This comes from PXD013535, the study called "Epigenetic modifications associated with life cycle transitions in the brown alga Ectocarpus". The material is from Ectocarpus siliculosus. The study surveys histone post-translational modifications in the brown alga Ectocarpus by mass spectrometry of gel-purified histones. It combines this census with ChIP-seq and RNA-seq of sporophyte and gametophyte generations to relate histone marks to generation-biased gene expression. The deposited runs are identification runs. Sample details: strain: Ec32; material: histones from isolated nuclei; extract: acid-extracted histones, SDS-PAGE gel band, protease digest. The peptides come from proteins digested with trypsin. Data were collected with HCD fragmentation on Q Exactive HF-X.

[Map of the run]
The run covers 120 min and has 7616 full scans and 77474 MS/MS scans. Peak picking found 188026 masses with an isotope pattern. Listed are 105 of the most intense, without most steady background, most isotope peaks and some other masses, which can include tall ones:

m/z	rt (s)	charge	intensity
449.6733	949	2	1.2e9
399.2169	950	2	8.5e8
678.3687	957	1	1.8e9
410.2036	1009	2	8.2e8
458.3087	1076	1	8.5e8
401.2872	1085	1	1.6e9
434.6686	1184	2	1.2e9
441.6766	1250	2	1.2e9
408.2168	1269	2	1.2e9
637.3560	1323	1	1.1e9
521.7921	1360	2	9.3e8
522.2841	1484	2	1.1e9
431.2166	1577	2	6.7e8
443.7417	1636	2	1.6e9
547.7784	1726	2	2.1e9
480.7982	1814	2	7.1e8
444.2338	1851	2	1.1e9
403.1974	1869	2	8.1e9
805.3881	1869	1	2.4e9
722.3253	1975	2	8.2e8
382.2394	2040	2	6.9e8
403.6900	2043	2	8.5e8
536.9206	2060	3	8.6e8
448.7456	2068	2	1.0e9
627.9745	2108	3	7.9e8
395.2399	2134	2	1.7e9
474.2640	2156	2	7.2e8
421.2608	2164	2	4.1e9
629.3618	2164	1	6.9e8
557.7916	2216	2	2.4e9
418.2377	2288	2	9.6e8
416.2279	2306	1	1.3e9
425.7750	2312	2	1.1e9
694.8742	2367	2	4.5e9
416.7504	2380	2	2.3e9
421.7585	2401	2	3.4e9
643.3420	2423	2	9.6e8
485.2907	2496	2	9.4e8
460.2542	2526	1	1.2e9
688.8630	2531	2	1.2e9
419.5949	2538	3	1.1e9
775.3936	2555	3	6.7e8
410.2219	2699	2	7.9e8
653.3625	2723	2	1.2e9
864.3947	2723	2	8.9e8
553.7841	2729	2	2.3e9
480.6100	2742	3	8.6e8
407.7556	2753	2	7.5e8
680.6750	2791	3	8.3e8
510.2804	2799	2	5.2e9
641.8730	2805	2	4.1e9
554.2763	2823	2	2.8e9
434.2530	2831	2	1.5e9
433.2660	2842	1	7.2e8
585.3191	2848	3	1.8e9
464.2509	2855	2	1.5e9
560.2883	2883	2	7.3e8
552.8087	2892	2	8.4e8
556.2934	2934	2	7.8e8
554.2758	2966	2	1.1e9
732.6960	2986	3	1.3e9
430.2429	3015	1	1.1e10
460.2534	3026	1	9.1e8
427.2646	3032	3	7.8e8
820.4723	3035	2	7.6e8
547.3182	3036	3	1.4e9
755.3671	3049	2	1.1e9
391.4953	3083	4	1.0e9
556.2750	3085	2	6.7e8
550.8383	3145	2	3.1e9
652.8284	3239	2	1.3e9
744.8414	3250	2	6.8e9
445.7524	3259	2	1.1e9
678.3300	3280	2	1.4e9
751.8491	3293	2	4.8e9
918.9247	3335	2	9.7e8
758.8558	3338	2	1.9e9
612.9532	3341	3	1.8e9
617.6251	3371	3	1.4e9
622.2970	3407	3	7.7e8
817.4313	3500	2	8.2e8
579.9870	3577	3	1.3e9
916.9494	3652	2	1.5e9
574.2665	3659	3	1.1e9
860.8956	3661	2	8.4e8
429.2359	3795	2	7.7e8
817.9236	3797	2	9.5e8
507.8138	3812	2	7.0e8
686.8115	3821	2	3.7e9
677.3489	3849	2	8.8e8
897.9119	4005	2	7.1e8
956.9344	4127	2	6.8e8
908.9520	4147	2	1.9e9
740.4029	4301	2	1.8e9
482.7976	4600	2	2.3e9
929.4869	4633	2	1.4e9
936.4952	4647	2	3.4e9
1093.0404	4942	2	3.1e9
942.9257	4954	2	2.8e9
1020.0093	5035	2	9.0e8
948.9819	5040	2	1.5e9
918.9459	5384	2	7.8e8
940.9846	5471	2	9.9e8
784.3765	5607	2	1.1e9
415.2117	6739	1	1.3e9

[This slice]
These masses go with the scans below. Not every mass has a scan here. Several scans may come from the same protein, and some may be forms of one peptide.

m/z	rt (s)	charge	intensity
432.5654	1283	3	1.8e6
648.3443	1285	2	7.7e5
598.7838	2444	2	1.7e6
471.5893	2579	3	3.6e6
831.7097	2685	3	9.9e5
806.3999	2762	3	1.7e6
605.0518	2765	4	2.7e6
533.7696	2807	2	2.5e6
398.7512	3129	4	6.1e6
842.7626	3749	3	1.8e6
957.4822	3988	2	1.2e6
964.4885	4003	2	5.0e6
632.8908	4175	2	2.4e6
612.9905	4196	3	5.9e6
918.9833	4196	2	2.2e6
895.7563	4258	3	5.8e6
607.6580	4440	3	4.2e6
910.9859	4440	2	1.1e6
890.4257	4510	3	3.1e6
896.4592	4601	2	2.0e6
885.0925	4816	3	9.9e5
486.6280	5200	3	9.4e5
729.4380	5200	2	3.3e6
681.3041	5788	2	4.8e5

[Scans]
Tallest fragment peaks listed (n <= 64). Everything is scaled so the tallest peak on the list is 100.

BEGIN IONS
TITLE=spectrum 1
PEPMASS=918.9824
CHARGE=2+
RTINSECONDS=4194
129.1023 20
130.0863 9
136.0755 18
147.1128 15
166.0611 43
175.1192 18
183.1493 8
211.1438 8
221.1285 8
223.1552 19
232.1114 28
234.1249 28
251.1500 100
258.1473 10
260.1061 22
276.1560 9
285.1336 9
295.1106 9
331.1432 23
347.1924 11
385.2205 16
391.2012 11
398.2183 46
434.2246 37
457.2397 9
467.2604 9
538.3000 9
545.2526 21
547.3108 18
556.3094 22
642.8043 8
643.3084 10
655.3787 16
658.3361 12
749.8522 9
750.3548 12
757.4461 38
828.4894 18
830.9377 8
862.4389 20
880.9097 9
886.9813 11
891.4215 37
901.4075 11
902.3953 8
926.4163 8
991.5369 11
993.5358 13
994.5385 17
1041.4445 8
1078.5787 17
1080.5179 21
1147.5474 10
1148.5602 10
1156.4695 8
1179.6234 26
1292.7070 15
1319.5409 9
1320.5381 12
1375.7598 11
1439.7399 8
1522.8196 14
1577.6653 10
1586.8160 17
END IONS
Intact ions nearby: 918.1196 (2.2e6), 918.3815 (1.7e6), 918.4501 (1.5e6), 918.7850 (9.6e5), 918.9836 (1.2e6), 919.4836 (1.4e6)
Suggested sequence: IHFM[Oxidation]LTSYAPIISAEK (0.99)
Source protein: Tubulin alpha chain (TUA, D8LPR8)
Identified fragments: 129.1023 = y1-H2O, 130.0863 = y1-NH3, 136.0755 = immonium Y, 147.1128 = y1, 183.1493 = internal-PI-CO, 211.1438 = internal-PI, 223.1552 = a2, 251.1500 = b2, 258.1473 = y2-H2O, 276.1560 = y2, 285.1336 = internal-HF, 295.1106 = internal-FM[Oxidation], 347.1924 = y3, 398.2183 = b3, 434.2246 = y4, 545.2526 = b4, 547.3108 = y5, 658.3361 = b5, 757.4461 = y7, 828.4894 = y8, 862.4389 = y15²⁺, 886.9813 = p-CH4SO²⁺, 991.5369 = y9, 1078.5787 = y10, 1080.5179 = b9, 1179.6234 = y11, 1292.7070 = y12, 1439.7399 = y13, 1522.8196 = y14-CH4SO, 1586.8160 = y14

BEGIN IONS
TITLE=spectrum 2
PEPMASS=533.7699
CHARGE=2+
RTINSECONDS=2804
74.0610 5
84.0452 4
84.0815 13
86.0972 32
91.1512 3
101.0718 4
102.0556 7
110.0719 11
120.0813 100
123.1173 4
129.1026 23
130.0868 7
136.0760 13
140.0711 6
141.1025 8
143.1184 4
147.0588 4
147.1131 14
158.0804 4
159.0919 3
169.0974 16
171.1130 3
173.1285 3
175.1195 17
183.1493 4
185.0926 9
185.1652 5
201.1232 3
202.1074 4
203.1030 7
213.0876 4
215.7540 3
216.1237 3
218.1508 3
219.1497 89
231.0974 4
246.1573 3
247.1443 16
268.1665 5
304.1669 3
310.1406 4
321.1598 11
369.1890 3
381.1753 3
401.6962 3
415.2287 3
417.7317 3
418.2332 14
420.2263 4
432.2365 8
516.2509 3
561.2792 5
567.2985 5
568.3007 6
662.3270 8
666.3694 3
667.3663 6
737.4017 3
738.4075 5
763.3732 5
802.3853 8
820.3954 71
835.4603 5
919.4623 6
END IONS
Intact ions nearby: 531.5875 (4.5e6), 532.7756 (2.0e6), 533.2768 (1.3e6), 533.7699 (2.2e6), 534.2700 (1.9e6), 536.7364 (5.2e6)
Suggested sequence: FVGTTEWAR (0.99)
Source protein: rhomboid protease (Esi_0210_0024, D8LIB7)
Identified fragments: 74.0610 = immonium T, 84.0452 = immonium E-H2O, 102.0556 = immonium E, 120.0813 = immonium F, 159.0919 = immonium W, 175.1195 = y1, 185.0926 = internal-TT-H2O, 203.1030 = internal-TT, 213.0876 = internal-TE-H2O, 219.1497 = a2, 231.0974 = internal-TE, 246.1573 = y2, 247.1443 = b2, 304.1669 = b3, 401.6962 = y7-H2O²⁺, 432.2365 = y3, 561.2792 = y4, 662.3270 = y5, 763.3732 = y6, 802.3853 = y7-H2O, 820.3954 = y7, 919.4623 = y8

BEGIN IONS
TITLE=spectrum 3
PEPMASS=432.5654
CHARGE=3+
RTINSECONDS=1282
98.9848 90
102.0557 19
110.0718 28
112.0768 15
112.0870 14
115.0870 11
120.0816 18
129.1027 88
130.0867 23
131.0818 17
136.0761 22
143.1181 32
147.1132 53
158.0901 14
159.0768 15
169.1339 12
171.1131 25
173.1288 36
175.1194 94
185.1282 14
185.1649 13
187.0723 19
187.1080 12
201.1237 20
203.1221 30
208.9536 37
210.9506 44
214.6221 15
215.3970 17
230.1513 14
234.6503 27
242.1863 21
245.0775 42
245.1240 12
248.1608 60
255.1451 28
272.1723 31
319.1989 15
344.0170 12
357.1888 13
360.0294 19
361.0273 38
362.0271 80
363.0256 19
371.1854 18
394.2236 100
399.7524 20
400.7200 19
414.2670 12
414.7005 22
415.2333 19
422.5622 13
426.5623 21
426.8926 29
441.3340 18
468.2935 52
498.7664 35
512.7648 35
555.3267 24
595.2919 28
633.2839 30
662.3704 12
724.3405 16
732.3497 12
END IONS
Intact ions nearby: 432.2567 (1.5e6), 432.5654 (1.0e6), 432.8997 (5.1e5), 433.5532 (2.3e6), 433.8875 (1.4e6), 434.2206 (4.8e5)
Suggested sequence: DRRPSESPVPR (0.99)
Source protein: rhomboid protease (Esi_0210_0024, D8LIB7)
Identified fragments: 102.0557 = immonium E, 112.0870 = immonium R-NH3, 158.0901 = y1-NH3, 175.1194 = y1, 214.6221 = b3²⁺, 234.6503 = y4²⁺, 255.1451 = y2-NH3, 272.1723 = y2, 371.1854 = b6²⁺, 394.2236 = y10³⁺, 414.7005 = b7²⁺, 426.5623 = p-H2O³⁺, 426.8926 = p-NH3³⁺, 468.2935 = y4, 512.7648 = b9²⁺, 555.3267 = y5, 595.2919 = b5-NH3, 724.3405 = b6-NH3

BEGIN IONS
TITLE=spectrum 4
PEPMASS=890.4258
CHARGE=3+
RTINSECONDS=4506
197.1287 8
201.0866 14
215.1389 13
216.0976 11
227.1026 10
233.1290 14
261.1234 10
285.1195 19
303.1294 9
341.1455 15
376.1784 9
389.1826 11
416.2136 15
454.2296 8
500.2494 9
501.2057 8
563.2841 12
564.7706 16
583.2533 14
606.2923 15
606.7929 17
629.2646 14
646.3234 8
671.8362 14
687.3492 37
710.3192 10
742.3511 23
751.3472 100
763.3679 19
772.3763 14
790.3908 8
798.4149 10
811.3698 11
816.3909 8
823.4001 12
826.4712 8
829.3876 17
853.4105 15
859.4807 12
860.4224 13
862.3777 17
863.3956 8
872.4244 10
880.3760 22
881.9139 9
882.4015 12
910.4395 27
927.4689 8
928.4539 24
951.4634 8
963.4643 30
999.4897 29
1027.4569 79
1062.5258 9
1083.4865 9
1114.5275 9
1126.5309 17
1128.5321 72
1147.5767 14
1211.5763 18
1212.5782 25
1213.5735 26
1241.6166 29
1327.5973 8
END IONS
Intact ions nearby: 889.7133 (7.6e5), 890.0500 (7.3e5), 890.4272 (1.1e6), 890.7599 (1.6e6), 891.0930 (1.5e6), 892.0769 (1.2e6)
Suggested sequence: AYHEQLSVAEITNSVFEPAGMM[Oxidation]TK (0.55); AYHEQLSVAEITNSVFEPAGM[Oxidation]MTK (0.40)
Source protein: Tubulin alpha chain (TUA, D8LPR8)
Identified fragments under the best match: 197.1287 = internal-IT-H2O, 201.0866 = internal-AE, 215.1389 = internal-IT, 216.0976 = internal-TN, 227.1026 = internal-EP, 285.1195 = internal-TNS-H2O, 303.1294 = internal-TNS, 376.1784 = y7²⁺, 416.2136 = internal-ITNS, 500.2494 = b9²⁺, 501.2057 = b4, 564.7706 = b10²⁺, 583.2533 = y5, 629.2646 = b5, 671.8362 = b12²⁺, 687.3492 = y7-CH4SO, 742.3511 = b6, 751.3472 = y7, 763.3679 = b14-H2O²⁺, 772.3763 = b14²⁺, 811.3698 = b7-H2O, 816.3909 = y8-CH4SO, 829.3876 = b7, 862.3777 = y8-H2O, 910.4395 = b8-H2O, 928.4539 = b8, 951.4634 = b17-NH3²⁺, 963.4643 = y9-CH4SO, 999.4897 = b9, 1027.4569 = y9, 1062.5258 = y10-CH4SO, 1126.5309 = y10, 1128.5321 = b10, 1213.5735 = y11, 1241.6166 = b11, 1327.5973 = y12

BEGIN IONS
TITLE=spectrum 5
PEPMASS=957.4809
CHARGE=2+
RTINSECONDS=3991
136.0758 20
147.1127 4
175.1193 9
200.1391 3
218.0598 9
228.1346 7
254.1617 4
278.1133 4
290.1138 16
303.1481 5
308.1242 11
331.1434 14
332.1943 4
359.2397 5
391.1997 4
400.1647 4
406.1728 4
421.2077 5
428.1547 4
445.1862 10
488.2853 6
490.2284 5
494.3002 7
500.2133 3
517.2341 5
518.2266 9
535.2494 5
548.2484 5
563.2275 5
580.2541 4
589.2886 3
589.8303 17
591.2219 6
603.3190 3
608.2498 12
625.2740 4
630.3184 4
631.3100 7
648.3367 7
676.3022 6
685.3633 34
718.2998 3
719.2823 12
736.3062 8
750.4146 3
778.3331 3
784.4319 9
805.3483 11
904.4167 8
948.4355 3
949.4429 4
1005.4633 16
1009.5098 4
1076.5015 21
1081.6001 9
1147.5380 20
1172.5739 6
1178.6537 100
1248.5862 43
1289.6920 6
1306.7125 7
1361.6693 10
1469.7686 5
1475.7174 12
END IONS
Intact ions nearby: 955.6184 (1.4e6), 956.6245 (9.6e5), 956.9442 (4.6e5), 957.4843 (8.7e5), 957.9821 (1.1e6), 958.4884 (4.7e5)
Suggested sequence: C[Carbamidomethyl]GINYQPPTVVPGGDLAR (0.99)
Source protein: Tubulin alpha chain (TUA, D8LPR8)
Identified fragments: 136.0758 = immonium Y, 175.1193 = y1, 200.1391 = internal-IN-CO, 218.0598 = b2, 228.1346 = internal-IN, 278.1133 = internal-NY, 303.1481 = a3, 331.1434 = b3, 359.2397 = y3, 391.1997 = internal-INY, 406.1728 = internal-NYQ, 445.1862 = b4, 494.3002 = internal-PPTVV, 580.2541 = a5, 589.8303 = y12²⁺, 591.2219 = b5-NH3, 608.2498 = b5, 685.3633 = y7, 718.2998 = b6-H2O, 719.2823 = b6-NH3, 736.3062 = b6, 784.4319 = y8, 1081.6001 = y11, 1178.6537 = y12, 1289.6920 = y13-NH3, 1306.7125 = y13, 1469.7686 = y14

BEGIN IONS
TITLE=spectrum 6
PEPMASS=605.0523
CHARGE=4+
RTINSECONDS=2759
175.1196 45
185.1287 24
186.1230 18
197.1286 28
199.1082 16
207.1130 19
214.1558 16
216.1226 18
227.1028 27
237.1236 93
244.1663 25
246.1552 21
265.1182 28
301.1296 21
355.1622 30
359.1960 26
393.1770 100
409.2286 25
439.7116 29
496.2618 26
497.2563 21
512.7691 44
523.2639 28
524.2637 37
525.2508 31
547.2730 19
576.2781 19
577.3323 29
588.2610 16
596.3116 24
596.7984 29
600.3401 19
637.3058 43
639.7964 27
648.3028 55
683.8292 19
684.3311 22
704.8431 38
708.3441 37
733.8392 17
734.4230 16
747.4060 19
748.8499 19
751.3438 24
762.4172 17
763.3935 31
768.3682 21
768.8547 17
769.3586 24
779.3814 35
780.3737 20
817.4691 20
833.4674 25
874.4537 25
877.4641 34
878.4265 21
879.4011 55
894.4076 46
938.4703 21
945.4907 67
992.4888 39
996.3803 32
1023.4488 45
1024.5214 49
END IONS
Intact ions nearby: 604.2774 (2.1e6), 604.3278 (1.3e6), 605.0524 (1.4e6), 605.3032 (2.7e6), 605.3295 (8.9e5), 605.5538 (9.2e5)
Suggested sequence: QLYHPEQIISGKEDAANNYAR (0.99)
Source protein: Tubulin alpha chain (TUA, D8LPR8)
Identified fragments: 175.1196 = y1, 186.1230 = internal-GK, 199.1082 = internal-PE-CO, 214.1558 = a2, 227.1028 = internal-PE, 246.1552 = y2, 301.1296 = internal-YH, 355.1622 = internal-PEQ, 439.7116 = b7-H2O²⁺, 523.2639 = y4, 524.2637 = b4-H2O, 525.2508 = b4-NH3, 576.2781 = y10²⁺, 596.3116 = b10-H2O²⁺, 596.7984 = b10-NH3²⁺, 637.3058 = y5, 639.7964 = y12-NH3²⁺, 648.3028 = y12²⁺, 704.8431 = y13²⁺, 708.3441 = y6, 751.3438 = b6-NH3, 768.3682 = b6, 779.3814 = y7, 879.4011 = b7-NH3, 894.4076 = y8, 938.4703 = y17²⁺, 992.4888 = b8-NH3, 1023.4488 = y9

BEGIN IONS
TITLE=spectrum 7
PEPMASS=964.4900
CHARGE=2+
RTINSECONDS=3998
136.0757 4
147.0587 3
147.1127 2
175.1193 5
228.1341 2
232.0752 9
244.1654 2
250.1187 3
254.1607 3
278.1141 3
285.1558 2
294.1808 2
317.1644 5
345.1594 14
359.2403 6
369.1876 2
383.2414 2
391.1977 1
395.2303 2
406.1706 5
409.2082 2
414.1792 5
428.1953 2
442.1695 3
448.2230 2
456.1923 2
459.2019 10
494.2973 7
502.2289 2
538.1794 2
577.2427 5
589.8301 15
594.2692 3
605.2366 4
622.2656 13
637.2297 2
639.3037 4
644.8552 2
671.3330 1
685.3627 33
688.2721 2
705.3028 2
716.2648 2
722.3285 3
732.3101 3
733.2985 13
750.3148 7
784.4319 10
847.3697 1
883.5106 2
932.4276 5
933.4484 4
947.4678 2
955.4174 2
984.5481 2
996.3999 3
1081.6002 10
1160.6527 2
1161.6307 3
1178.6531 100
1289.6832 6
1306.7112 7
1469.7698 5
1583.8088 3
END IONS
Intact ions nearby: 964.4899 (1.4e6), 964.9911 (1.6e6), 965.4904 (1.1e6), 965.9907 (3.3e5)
Against scan 5, this peptide measures about 14.02 Da heavier. Shared peaks include scan 5's y3, y7, y8, y11, y12, y12²⁺, y13 and y14. Shifted by that mass: scan 5's b2 to 232.0752, b3 to 345.1594, b4 to 459.2019, b5 to 622.2656.
Suggested sequence: C[Propionamide]GINYQPPTVVPGGDLAR (0.75); none of these (0.25)
Source protein: Tubulin alpha chain (TUA, D8LPR8), if the peptide is right
Identified fragments: 136.0757 = immonium Y, 147.0587 = a1, 175.1193 = y1, 228.1341 = internal-IN, 232.0752 = b2, 250.1187 = internal-NY-CO, 278.1141 = internal-NY, 285.1558 = internal-GIN, 317.1644 = a3, 345.1594 = b3, 359.2403 = y3, 391.1977 = internal-INY, 395.2303 = internal-PPTV, 406.1706 = internal-NYQ, 459.2019 = b4, 494.2973 = internal-PPTVV, 589.8301 = y12²⁺, 594.2692 = a5, 605.2366 = b5-NH3, 622.2656 = b5, 644.8552 = y13-H2O²⁺, 685.3627 = y7, 732.3101 = b6-H2O, 733.2985 = b6-NH3, 784.4319 = y8, 847.3697 = b7, 984.5481 = y10, 1081.6002 = y11, 1160.6527 = y12-H2O, 1161.6307 = y12-NH3, 1178.6531 = y12, 1289.6832 = y13-NH3, 1306.7112 = y13, 1469.7698 = y14, 1583.8088 = y15

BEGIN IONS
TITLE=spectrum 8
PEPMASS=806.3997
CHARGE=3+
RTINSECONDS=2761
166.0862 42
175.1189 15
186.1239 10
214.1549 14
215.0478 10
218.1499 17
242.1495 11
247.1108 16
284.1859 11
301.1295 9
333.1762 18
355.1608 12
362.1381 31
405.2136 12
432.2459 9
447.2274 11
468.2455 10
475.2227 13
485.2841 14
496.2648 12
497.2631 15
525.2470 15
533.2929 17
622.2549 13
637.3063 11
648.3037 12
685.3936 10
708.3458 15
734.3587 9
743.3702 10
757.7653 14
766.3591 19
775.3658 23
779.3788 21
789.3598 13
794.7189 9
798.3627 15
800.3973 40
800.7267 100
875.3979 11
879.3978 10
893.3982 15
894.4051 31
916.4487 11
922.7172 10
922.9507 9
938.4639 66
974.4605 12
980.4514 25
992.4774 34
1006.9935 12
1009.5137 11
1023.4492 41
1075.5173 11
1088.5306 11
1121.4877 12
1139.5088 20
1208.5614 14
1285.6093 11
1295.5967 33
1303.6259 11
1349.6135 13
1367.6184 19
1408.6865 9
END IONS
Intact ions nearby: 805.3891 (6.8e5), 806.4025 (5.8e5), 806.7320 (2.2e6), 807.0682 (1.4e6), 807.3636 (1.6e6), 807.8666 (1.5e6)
Same neutral mass as scan 6, at another charge and at about the same time. Recurring here: that scan's y1, y5, y6, y7, y8, y9, y12²⁺ and y17²⁺.
Suggested sequence: QLYHPEQIISGKEDAANNYAR (0.99)
Source protein: Tubulin alpha chain (TUA, D8LPR8)
Identified fragments: 175.1189 = y1, 186.1239 = internal-GK, 214.1549 = a2, 242.1495 = b2, 301.1295 = internal-YH, 355.1608 = internal-PEQ, 405.2136 = b3, 468.2455 = internal-PEQI, 525.2470 = b4-NH3, 637.3063 = y5, 648.3037 = y12²⁺, 708.3458 = y6, 779.3788 = y7, 800.3973 = p-H2O³⁺, 800.7267 = p-NH3³⁺, 879.3978 = b7-NH3, 894.4051 = y8, 938.4639 = y17²⁺, 992.4774 = b8-NH3, 1006.9935 = y18²⁺, 1009.5137 = b8, 1023.4492 = y9, 1088.5306 = y19²⁺, 1208.5614 = y11, 1295.5967 = y12, 1408.6865 = y13

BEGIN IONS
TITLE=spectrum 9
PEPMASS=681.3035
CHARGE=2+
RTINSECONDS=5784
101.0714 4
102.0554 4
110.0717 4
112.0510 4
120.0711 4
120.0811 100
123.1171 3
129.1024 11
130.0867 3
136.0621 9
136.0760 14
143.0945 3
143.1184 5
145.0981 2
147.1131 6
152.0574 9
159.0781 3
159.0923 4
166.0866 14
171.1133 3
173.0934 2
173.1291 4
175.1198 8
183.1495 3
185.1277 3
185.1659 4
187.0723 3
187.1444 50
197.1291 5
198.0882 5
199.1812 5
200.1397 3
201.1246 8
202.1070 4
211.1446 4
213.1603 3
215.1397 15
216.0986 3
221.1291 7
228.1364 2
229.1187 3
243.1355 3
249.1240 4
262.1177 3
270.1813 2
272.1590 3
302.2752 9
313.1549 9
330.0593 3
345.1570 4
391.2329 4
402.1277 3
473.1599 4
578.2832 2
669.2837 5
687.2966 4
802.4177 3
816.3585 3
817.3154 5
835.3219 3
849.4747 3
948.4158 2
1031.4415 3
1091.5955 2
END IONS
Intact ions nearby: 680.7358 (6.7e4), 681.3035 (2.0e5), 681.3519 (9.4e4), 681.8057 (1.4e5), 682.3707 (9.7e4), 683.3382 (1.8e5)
Suggested sequence: TIGGGDDAFNTFF (0.99)
Source protein: Tubulin alpha chain (TUA, D8LPR8)
Identified fragments: 120.0811 = immonium F, 143.1184 = internal-IG-CO, 159.0781 = internal-DA-CO, 166.0866 = y1, 171.1133 = internal-IG, 187.0723 = internal-DA, 187.1444 = a2, 197.1291 = b2-H2O, 198.0882 = internal-NT-H2O, 215.1397 = b2, 216.0986 = internal-NT, 221.1291 = internal-TF-CO, 228.1364 = internal-IGG, 249.1240 = internal-TF, 262.1177 = internal-FN, 272.1590 = b3, 313.1549 = y2, 669.2837 = b8-H2O, 687.2966 = b8, 816.3585 = b9-H2O, 948.4158 = b10, 1031.4415 = b11-H2O

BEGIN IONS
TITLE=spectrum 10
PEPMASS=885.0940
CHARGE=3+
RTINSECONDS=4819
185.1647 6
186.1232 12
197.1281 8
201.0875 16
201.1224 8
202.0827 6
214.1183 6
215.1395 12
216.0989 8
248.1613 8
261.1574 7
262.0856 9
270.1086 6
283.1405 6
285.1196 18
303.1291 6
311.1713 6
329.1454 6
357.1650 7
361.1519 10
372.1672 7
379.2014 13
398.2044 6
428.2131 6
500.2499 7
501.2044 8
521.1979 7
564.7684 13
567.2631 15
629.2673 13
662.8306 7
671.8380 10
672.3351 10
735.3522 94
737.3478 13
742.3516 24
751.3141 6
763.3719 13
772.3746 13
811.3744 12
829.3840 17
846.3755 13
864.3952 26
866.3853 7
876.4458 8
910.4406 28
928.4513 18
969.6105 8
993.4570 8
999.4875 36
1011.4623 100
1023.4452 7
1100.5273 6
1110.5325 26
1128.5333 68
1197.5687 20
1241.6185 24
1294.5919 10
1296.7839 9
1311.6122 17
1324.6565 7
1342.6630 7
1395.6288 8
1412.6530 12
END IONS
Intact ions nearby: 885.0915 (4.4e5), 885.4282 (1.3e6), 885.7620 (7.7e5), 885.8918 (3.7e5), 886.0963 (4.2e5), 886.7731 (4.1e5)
Suggested sequence: AYHEQLSVAEITNSVFEPAGMMTK (0.99)
Source protein: Tubulin alpha chain (TUA, D8LPR8)
Identified fragments: 197.1281 = internal-IT-H2O, 201.0875 = internal-AE, 201.1224 = internal-LS, 202.0827 = internal-NS, 215.1395 = internal-IT, 216.0989 = internal-TN, 248.1613 = y2, 285.1196 = internal-TNS-H2O, 303.1291 = internal-TNS, 372.1672 = b3, 379.2014 = y3, 500.2499 = b9²⁺, 501.2044 = b4, 564.7684 = b10²⁺, 567.2631 = y5, 629.2673 = b5, 662.8306 = b12-H2O²⁺, 671.8380 = b12²⁺, 672.3351 = b12²⁺ M+1, 735.3522 = y7, 742.3516 = b6, 763.3719 = y14²⁺, 772.3746 = b14²⁺, 811.3744 = b7-H2O, 829.3840 = b7, 864.3952 = y8, 910.4406 = b8-H2O, 928.4513 = b8, 993.4570 = y9-H2O, 999.4875 = b9, 1011.4623 = y9, 1110.5325 = y10, 1128.5333 = b10, 1197.5687 = y11, 1241.6185 = b11, 1294.5919 = y12-NH3, 1311.6122 = y12, 1324.6565 = b12-H2O, 1342.6630 = b12, 1395.6288 = y13-NH3, 1412.6530 = y13

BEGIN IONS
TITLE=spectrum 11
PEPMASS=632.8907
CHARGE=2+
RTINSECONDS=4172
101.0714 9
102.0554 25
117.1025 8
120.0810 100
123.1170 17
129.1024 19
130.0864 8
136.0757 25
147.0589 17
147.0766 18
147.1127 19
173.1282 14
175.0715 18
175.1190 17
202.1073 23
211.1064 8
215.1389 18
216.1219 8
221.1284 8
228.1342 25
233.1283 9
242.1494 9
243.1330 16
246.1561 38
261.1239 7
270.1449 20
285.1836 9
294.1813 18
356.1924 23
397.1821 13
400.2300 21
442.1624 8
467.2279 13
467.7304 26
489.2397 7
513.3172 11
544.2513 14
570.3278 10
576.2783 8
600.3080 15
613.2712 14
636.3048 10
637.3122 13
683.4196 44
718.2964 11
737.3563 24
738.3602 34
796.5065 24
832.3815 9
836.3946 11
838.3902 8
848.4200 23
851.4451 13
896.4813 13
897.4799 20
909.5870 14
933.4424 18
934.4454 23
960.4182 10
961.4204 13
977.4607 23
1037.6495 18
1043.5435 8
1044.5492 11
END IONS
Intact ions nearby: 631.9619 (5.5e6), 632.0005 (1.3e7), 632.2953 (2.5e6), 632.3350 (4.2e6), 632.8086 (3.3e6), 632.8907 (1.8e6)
Suggested sequence: VQQLLGILPAGR (0.99)
Source protein: Protein transport protein SEC23 (SEC23, D8LCK6)
Identified fragments: 101.0714 = immonium Q, 175.1190 = y1, 211.1064 = b2-NH3, 228.1342 = b2, 356.1924 = b3, 400.2300 = y4, 513.3172 = y5, 683.4196 = y7, 796.5065 = y8, 909.5870 = y9, 1037.6495 = y10

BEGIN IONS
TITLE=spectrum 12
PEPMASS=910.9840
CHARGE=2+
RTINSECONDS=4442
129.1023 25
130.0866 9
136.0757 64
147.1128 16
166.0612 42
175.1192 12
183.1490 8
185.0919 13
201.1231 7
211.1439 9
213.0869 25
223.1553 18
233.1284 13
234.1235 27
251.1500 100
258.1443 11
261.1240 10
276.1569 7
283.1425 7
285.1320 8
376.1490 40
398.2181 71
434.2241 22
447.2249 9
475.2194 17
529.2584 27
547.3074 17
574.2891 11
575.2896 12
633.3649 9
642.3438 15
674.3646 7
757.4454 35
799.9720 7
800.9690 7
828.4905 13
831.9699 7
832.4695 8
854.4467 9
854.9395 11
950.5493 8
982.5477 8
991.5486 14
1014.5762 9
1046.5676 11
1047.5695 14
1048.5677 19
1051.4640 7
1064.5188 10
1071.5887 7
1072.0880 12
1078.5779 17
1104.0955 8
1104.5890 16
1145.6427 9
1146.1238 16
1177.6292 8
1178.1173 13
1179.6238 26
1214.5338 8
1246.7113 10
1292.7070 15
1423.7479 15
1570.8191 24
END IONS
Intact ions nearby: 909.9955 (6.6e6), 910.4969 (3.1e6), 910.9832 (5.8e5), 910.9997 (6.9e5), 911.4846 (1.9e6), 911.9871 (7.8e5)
Compared with scan 1, this peptide measures about 16.00 Da lighter. Recurring here: that scan's y2, y4, y5, y7, y9, y10, y11 and y12. Shifted by that mass: that scan's b4 to 529.2584, b5 to 642.3438, b9 to 1064.5188, y13 to 1423.7479, y14 to 1570.8191.
Suggested sequence: IHFMLTSYAPIISAEK (0.99)
Source protein: Tubulin alpha chain (TUA, D8LPR8)
Identified fragments: 129.1023 = y1-H2O, 130.0866 = y1-NH3, 136.0757 = immonium Y, 147.1128 = y1, 183.1490 = internal-PI-CO, 201.1231 = internal-IS, 211.1439 = internal-PI, 223.1553 = a2, 251.1500 = b2, 258.1443 = y2-H2O, 276.1569 = y2, 285.1320 = internal-HF, 398.2181 = b3, 434.2241 = y4, 529.2584 = b4, 547.3074 = y5, 642.3438 = b5, 757.4454 = y7, 854.4467 = y15²⁺, 991.5486 = y9, 1064.5188 = b9, 1078.5779 = y10, 1179.6238 = y11, 1292.7070 = y12, 1423.7479 = y13, 1570.8191 = y14

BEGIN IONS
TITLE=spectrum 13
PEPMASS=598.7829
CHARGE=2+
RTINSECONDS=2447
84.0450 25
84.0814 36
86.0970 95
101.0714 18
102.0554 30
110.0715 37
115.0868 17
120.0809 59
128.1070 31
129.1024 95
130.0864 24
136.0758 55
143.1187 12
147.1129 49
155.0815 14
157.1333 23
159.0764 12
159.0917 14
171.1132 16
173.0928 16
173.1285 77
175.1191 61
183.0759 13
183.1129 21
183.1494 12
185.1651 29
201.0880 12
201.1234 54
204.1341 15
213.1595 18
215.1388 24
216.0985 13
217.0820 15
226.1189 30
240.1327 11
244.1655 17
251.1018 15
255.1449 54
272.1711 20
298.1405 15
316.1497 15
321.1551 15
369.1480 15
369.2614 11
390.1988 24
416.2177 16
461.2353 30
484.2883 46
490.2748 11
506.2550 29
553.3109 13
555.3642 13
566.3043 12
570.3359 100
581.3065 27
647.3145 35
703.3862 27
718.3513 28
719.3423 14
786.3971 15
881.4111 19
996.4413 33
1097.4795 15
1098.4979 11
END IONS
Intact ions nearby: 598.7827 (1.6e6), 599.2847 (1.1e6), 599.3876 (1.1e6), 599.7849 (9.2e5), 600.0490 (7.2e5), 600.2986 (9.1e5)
Suggested sequence: VTDYAWANEK (0.99)
Source protein: CS domain-containing protein (Esi_0025_0153, D7FTI9)
Identified fragments: 84.0450 = immonium E-H2O, 84.0814 = immonium K-NH3, 102.0554 = immonium E, 129.1024 = y1-H2O, 130.0864 = y1-NH3, 136.0758 = immonium Y, 147.1129 = y1, 159.0917 = immonium W, 173.1285 = a2, 183.1129 = b2-H2O, 201.1234 = b2, 298.1405 = b3-H2O, 316.1497 = b3, 390.1988 = y3, 461.2353 = y4, 647.3145 = y5, 718.3513 = y6, 881.4111 = y7, 996.4413 = y8, 1097.4795 = y9

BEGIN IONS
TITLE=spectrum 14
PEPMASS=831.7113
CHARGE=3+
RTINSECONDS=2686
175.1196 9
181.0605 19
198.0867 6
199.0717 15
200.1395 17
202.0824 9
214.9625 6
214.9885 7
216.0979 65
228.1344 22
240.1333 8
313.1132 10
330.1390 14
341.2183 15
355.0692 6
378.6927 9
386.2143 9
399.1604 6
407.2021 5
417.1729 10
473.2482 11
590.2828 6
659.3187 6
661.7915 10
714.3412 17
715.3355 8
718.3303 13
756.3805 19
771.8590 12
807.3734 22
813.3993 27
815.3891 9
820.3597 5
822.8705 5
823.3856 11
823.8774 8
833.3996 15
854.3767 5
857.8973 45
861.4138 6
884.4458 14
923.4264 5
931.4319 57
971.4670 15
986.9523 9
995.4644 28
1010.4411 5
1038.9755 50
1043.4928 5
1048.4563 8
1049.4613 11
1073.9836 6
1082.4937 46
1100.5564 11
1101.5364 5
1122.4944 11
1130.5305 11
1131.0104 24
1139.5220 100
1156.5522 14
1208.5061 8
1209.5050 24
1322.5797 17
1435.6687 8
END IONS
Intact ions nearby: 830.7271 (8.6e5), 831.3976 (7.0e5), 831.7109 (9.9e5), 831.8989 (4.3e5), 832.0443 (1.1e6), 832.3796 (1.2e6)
Suggested sequence: SQNSSQFTADRDGGASAGPWSGPGR (0.99)
Source protein: rhomboid protease (Esi_0210_0024, D8LIB7)
Identified fragments: 175.1196 = y1, 198.0867 = b2-H2O, 199.0717 = b2-NH3, 202.0824 = internal-NS, 216.0979 = b2, 313.1132 = b3-NH3, 330.1390 = b3, 378.6927 = y7²⁺, 386.2143 = y4, 399.1604 = b4-H2O, 407.2021 = y8²⁺, 417.1729 = b4, 473.2482 = y5, 659.3187 = y6, 714.3412 = y15²⁺, 756.3805 = y7, 771.8590 = y16²⁺, 807.3734 = y17²⁺, 813.3993 = y8, 857.8973 = y18²⁺, 884.4458 = y9, 931.4319 = y19²⁺, 971.4670 = y10, 986.9523 = y20-NH3²⁺, 995.4644 = y20²⁺, 1038.9755 = y21²⁺, 1082.4937 = y22²⁺, 1122.4944 = b23-H2O²⁺, 1131.0104 = y23-NH3²⁺, 1139.5220 = y23²⁺, 1156.5522 = y13

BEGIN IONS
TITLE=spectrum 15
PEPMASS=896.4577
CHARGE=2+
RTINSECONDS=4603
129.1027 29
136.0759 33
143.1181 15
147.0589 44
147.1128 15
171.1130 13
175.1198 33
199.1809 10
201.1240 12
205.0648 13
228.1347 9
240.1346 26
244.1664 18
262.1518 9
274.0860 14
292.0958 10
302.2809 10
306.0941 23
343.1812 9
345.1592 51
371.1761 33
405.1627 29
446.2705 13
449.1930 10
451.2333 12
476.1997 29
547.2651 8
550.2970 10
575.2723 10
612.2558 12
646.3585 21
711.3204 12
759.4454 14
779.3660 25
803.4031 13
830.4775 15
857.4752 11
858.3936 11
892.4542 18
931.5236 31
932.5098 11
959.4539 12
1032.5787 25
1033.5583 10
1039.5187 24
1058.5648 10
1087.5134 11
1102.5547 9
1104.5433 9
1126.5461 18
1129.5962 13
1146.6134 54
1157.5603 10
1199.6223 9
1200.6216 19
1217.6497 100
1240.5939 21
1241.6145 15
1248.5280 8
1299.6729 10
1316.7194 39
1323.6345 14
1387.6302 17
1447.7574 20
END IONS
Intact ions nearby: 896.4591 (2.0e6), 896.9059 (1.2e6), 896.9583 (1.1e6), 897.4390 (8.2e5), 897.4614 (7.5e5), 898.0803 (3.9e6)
Suggested sequence: AVC[Propionamide]MVANTTAIAEALSR (0.90)
Source protein: Tubulin alpha chain (TUA, D8LPR8)
Identified fragments: 143.1181 = a2, 171.1130 = b2, 175.1198 = y1, 201.1240 = internal-LS, 262.1518 = y2, 306.0941 = internal-C[Propionamide]M, 345.1592 = b3, 405.1627 = internal-VC[Propionamide]M, 446.2705 = y4, 476.1997 = b4, 575.2723 = b5, 646.3585 = y6, 759.4454 = y7, 830.4775 = y8, 931.5236 = y9, 1032.5787 = y10, 1129.5962 = y11-NH3, 1146.6134 = y11, 1200.6216 = y12-NH3, 1217.6497 = y12, 1316.7194 = y13, 1447.7574 = y14

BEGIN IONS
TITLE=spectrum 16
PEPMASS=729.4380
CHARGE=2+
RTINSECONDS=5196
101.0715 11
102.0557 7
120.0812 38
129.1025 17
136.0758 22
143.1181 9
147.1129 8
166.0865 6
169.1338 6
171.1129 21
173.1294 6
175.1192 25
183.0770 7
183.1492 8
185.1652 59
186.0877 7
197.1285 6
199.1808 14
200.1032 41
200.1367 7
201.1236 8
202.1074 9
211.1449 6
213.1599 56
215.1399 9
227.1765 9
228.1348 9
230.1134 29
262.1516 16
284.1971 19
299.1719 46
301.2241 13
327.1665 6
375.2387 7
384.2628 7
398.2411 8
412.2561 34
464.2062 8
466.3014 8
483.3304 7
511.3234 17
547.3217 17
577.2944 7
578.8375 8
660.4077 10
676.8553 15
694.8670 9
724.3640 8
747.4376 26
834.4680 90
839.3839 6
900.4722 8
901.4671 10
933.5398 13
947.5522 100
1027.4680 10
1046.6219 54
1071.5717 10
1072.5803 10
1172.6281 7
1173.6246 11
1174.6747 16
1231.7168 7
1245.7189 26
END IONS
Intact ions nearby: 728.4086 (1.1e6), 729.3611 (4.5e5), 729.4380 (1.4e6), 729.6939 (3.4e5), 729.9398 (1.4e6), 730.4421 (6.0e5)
Suggested sequence: LVAQVISSLTASLR (0.99)
Source protein: Tubulin alpha chain (TUA, D8LPR8)
Identified fragments: 101.0715 = immonium Q, 143.1181 = internal-VA-CO, 171.1129 = internal-VA, 173.1294 = internal-IS-CO, 175.1192 = y1, 185.1652 = a2, 197.1285 = internal-LT-H2O, 200.1032 = internal-AQ, 201.1236 = internal-IS, 213.1599 = b2, 215.1399 = internal-LT, 228.1348 = internal-QV, 284.1971 = b3, 299.1719 = internal-VAQ, 375.2387 = y3, 384.2628 = a4, 398.2411 = internal-VAQV, 412.2561 = b4, 483.3304 = a5, 511.3234 = b5, 547.3217 = y5, 578.8375 = y11-H2O²⁺, 660.4077 = y6, 747.4376 = y7, 834.4680 = y8, 947.5522 = y9, 1046.6219 = y10, 1174.6747 = y11, 1245.7189 = y12

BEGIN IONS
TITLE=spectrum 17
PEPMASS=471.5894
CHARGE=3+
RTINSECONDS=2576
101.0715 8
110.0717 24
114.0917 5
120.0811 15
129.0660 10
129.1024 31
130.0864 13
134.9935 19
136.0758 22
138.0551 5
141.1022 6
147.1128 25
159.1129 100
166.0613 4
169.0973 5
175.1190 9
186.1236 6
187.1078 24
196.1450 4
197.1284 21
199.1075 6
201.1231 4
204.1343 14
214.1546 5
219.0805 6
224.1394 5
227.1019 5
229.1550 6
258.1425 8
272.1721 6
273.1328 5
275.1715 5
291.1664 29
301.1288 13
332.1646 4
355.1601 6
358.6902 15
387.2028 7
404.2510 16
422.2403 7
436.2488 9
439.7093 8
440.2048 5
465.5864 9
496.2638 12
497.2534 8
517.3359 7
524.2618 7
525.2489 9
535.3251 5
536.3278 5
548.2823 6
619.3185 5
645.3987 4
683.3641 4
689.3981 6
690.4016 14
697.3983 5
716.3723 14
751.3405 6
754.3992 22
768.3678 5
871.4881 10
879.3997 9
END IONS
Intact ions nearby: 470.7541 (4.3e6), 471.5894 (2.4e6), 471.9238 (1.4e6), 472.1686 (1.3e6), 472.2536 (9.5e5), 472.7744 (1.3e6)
Relative to scan 8, the neutral mass is about 1004.43 Da lighter. Shifted by that mass, divided by the ion's charge: that scan's y11 to 204.1343 (y2 here), y12 to 291.1664 (y3 here), y13 to 404.2510 (y4 here), y17²⁺ to 436.2488 (y8²⁺ here).
Suggested sequence: QLYHPEQIISGK (0.99)
Source protein: Tubulin alpha chain (TUA, D8LPR8)
Identified fragments: 101.0715 = a1, 110.0717 = immonium H, 129.1024 = y1-H2O, 130.0864 = y1-NH3, 136.0758 = immonium Y, 147.1128 = y1, 186.1236 = y2-H2O, 187.1078 = y2-NH3, 199.1075 = internal-PE-CO, 201.1231 = internal-IS, 204.1343 = y2, 214.1546 = a2, 224.1394 = b2-H2O, 227.1019 = internal-PE, 258.1425 = internal-ISG, 273.1328 = internal-YH-CO, 291.1664 = y3, 301.1288 = internal-YH, 355.1601 = internal-PEQ, 387.2028 = b3-H2O, 404.2510 = y4, 436.2488 = y8²⁺, 439.7093 = b7-H2O²⁺, 440.2048 = b7-NH3²⁺, 465.5864 = p-H2O³⁺, 496.2638 = y9-NH3²⁺, 517.3359 = y5, 524.2618 = b4-H2O, 525.2489 = b4-NH3, 645.3987 = y6, 751.3405 = b6-NH3, 768.3678 = b6, 871.4881 = y8, 879.3997 = b7-NH3

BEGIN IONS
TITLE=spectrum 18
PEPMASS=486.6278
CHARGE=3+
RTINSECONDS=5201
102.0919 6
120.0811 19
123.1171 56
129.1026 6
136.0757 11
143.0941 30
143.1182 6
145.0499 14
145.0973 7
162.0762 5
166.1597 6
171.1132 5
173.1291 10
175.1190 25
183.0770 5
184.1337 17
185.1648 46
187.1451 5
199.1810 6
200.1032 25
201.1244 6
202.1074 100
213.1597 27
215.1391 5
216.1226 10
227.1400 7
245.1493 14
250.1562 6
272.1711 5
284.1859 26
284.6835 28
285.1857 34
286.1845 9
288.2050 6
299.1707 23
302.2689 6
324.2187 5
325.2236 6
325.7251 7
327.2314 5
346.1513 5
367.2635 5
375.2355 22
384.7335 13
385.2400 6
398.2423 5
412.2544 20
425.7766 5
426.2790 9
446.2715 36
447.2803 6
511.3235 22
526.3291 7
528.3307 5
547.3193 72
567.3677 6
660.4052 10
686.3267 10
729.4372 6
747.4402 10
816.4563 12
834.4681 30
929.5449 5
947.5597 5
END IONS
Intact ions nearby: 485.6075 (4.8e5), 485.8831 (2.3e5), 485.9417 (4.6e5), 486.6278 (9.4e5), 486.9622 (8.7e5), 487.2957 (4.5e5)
Same neutral mass as scan 16, in a different charge state and at about the same time. Recurring here: that scan's b5, y1, y3, y5, y6, y7, y8 and y9.
Suggested sequence: LVAQVISSLTASLR (0.99)
Source protein: Tubulin alpha chain (TUA, D8LPR8)
Identified fragments: 175.1190 = y1, 185.1648 = a2, 213.1597 = b2, 288.2050 = y2, 299.1707 = internal-VAQ, 375.2355 = y3, 398.2423 = internal-VAQV, 412.2544 = b4, 446.2715 = y4, 511.3235 = b5, 547.3193 = y5, 660.4052 = y6, 729.4372 = p²⁺, 747.4402 = y7, 816.4563 = y8-H2O, 834.4681 = y8, 929.5449 = y9-H2O, 947.5597 = y9

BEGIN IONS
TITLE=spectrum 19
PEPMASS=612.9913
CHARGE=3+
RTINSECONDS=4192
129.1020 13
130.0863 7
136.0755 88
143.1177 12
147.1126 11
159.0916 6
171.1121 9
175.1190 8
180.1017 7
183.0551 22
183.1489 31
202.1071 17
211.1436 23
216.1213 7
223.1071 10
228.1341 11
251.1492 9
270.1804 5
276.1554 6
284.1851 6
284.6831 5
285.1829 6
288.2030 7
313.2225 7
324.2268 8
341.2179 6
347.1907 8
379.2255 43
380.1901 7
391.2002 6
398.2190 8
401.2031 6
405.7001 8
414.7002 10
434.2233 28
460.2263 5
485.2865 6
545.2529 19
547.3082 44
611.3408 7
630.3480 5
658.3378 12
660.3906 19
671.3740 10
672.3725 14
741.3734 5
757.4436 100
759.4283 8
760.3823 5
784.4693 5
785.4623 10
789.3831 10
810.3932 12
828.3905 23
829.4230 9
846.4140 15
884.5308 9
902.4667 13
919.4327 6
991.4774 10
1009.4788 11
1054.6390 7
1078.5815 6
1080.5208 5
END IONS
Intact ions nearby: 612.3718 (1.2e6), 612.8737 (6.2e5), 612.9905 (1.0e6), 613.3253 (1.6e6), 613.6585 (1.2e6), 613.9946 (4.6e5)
Same neutral mass as scan 1, in a different charge state and at about the same time. Recurring here: scan 1's b9, y1, y2, y3, y4, y5, y7 and y10.
Suggested sequence: IHFM[Oxidation]LTSYAPIISAEK (0.99)
Source protein: Tubulin alpha chain (TUA, D8LPR8)
Identified fragments: 129.1020 = y1-H2O, 130.0863 = y1-NH3, 136.0755 = immonium Y, 147.1126 = y1, 183.1489 = internal-PI-CO, 211.1436 = internal-PI, 251.1492 = b2, 276.1554 = y2, 324.2268 = internal-PII, 347.1907 = y3, 379.2255 = y7²⁺, 398.2190 = b3, 401.2031 = internal-ISAE, 434.2233 = y4, 545.2529 = b4, 547.3082 = y5, 611.3408 = internal-PIISAE, 658.3378 = b5, 660.3906 = y6, 741.3734 = b6-H2O, 757.4436 = y7, 846.4140 = b7, 991.4774 = b8-H2O, 1009.4788 = b8, 1078.5815 = y10, 1080.5208 = b9

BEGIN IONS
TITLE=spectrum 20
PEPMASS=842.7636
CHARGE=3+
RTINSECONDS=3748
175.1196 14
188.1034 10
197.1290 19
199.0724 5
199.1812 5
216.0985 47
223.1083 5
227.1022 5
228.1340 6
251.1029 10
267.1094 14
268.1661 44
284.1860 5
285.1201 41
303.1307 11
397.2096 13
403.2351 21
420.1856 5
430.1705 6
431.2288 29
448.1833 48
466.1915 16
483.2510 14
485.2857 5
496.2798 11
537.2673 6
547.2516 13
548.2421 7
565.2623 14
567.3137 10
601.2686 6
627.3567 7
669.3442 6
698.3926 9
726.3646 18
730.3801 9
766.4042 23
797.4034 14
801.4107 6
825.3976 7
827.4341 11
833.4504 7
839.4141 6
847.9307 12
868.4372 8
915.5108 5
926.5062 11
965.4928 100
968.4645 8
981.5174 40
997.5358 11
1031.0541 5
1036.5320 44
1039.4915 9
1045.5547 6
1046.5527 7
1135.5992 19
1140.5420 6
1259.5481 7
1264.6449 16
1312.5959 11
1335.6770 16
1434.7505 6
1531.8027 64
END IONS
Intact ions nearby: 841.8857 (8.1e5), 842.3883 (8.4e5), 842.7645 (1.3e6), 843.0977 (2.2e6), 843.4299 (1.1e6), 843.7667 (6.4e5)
Suggested sequence: NTSYVPVAYPVAEVAPAAGGGTAAHR (0.99)
Source protein: rhomboid protease (Esi_0210_0024, D8LIB7)
Identified fragments: 175.1196 = y1, 188.1034 = a2, 197.1290 = internal-VP, 199.0724 = b2-NH3, 216.0985 = b2, 223.1083 = internal-SY-CO, 251.1029 = internal-SY, 268.1661 = internal-PVA, 285.1201 = b3-H2O, 303.1307 = b3, 397.2096 = internal-PVAE, 431.2288 = internal-PVAY, 448.1833 = b4-H2O, 466.1915 = b4, 483.2510 = y11²⁺, 496.2798 = internal-PVAEV, 537.2673 = a5, 547.2516 = b5-H2O, 548.2421 = b5-NH3, 565.2623 = b5, 567.3137 = internal-PVAEVA, 669.3442 = y7, 726.3646 = y8, 766.4042 = y17²⁺, 797.4034 = y9, 847.9307 = y18²⁺, 868.4372 = y10, 965.4928 = y11, 981.5174 = y21²⁺, 1031.0541 = y22²⁺, 1036.5320 = y12, 1135.5992 = y13, 1264.6449 = y14, 1335.6770 = y15, 1434.7505 = y16, 1531.8027 = y17

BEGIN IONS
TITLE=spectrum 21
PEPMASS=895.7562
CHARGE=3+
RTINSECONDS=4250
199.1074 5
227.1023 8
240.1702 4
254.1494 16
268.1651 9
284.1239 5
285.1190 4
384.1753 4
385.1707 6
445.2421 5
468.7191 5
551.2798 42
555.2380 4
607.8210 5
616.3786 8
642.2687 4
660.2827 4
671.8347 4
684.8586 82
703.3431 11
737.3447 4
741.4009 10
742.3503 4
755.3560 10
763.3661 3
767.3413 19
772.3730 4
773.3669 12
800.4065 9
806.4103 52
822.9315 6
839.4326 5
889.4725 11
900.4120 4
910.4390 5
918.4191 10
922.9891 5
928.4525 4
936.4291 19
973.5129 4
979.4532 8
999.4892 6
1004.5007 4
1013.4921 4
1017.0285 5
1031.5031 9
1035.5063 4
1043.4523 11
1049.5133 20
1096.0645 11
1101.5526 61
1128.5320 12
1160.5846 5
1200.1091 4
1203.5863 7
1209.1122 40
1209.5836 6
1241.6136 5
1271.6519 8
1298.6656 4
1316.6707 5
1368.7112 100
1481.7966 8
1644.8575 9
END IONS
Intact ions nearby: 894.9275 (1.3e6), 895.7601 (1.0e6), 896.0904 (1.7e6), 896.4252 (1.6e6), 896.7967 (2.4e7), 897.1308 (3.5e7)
Against scan 10, this peptide measures about 31.99 Da heavier. Recurring here: that scan's b6, b8, b9, b10, b11, b12²⁺ and b14²⁺. Shifted by that mass: scan 10's y7 to 767.3413, y9 to 1043.4523.
Suggested sequence: AYHEQLSVAEITNSVFEPAGM[Oxidation]M[Oxidation]TK (0.90)
Source protein: Tubulin alpha chain (TUA, D8LPR8)
Identified fragments: 384.1753 = y7²⁺, 671.8347 = b12²⁺, 703.3431 = y7-CH4SO, 742.3503 = b6, 763.3661 = b14-H2O²⁺, 767.3413 = y7, 772.3730 = b14²⁺, 910.4390 = b8-H2O, 928.4525 = b8, 979.4532 = y9-CH4SO, 999.4892 = b9, 1043.4523 = y9, 1128.5320 = b10, 1241.6136 = b11

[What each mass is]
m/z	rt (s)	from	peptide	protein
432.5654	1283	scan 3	DRRPSESPVPR	rhomboid protease (D8LIB7)
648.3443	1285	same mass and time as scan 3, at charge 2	DRRPSESPVPR	rhomboid protease (D8LIB7)
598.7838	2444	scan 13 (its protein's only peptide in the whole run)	VTDYAWANEK	CS domain-containing protein (D7FTI9) (rests on one peptide)
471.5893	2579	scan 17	QLYHPEQIISGK	TUA
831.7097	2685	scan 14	SQNSSQFTADRDGGASAGPWSGPGR	rhomboid protease (D8LIB7)
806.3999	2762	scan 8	QLYHPEQIISGKEDAANNYAR	TUA
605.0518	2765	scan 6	QLYHPEQIISGKEDAANNYAR	TUA
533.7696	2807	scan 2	FVGTTEWAR	rhomboid protease (D8LIB7)
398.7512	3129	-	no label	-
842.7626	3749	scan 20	NTSYVPVAYPVAEVAPAAGGGTAAHR	rhomboid protease (D8LIB7)
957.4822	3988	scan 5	C[Carbamidomethyl]GINYQPPTVVPGGDLAR	TUA
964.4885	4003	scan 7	C[Propionamide]GINYQPPTVVPGGDLAR (uncertain)	TUA, if the peptide is right
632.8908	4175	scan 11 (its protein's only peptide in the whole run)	VQQLLGILPAGR	SEC23 (rests on one peptide)
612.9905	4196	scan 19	IHFM[Oxidation]LTSYAPIISAEK	TUA
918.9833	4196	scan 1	IHFM[Oxidation]LTSYAPIISAEK	TUA
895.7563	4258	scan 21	AYHEQLSVAEITNSVFEPAGM[Oxidation]M[Oxidation]TK	TUA
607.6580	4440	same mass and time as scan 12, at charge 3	IHFMLTSYAPIISAEK	TUA
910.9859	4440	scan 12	IHFMLTSYAPIISAEK	TUA
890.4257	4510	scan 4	AYHEQLSVAEITNSVFEPAGMM[Oxidation]TK (site uncertain)	TUA
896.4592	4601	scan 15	AVC[Propionamide]MVANTTAIAEALSR	TUA
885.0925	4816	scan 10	AYHEQLSVAEITNSVFEPAGMMTK	TUA
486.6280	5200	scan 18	LVAQVISSLTASLR	TUA
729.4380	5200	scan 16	LVAQVISSLTASLR	TUA
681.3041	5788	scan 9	TIGGGDDAFNTFF	TUA

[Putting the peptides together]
- Scans 1, 4, 5, 6, 8, 9, 10, 12, 15, 16, 17, 18, 19 and 21: 8 peptides of Tubulin alpha chain (TUA, D8LPR8). These scans cover residues 41-53, 85-105, 230-243, 265-304, 353-370 and 374-390 of its 453 residues. Scan 7 may belong here too.
- Scans 2, 3, 14 and 20: 4 peptides of rhomboid protease (Esi_0210_0024, D8LIB7). These scans cover residues 6-16, 48-73, 132-140 and 144-168 of its 766 residues.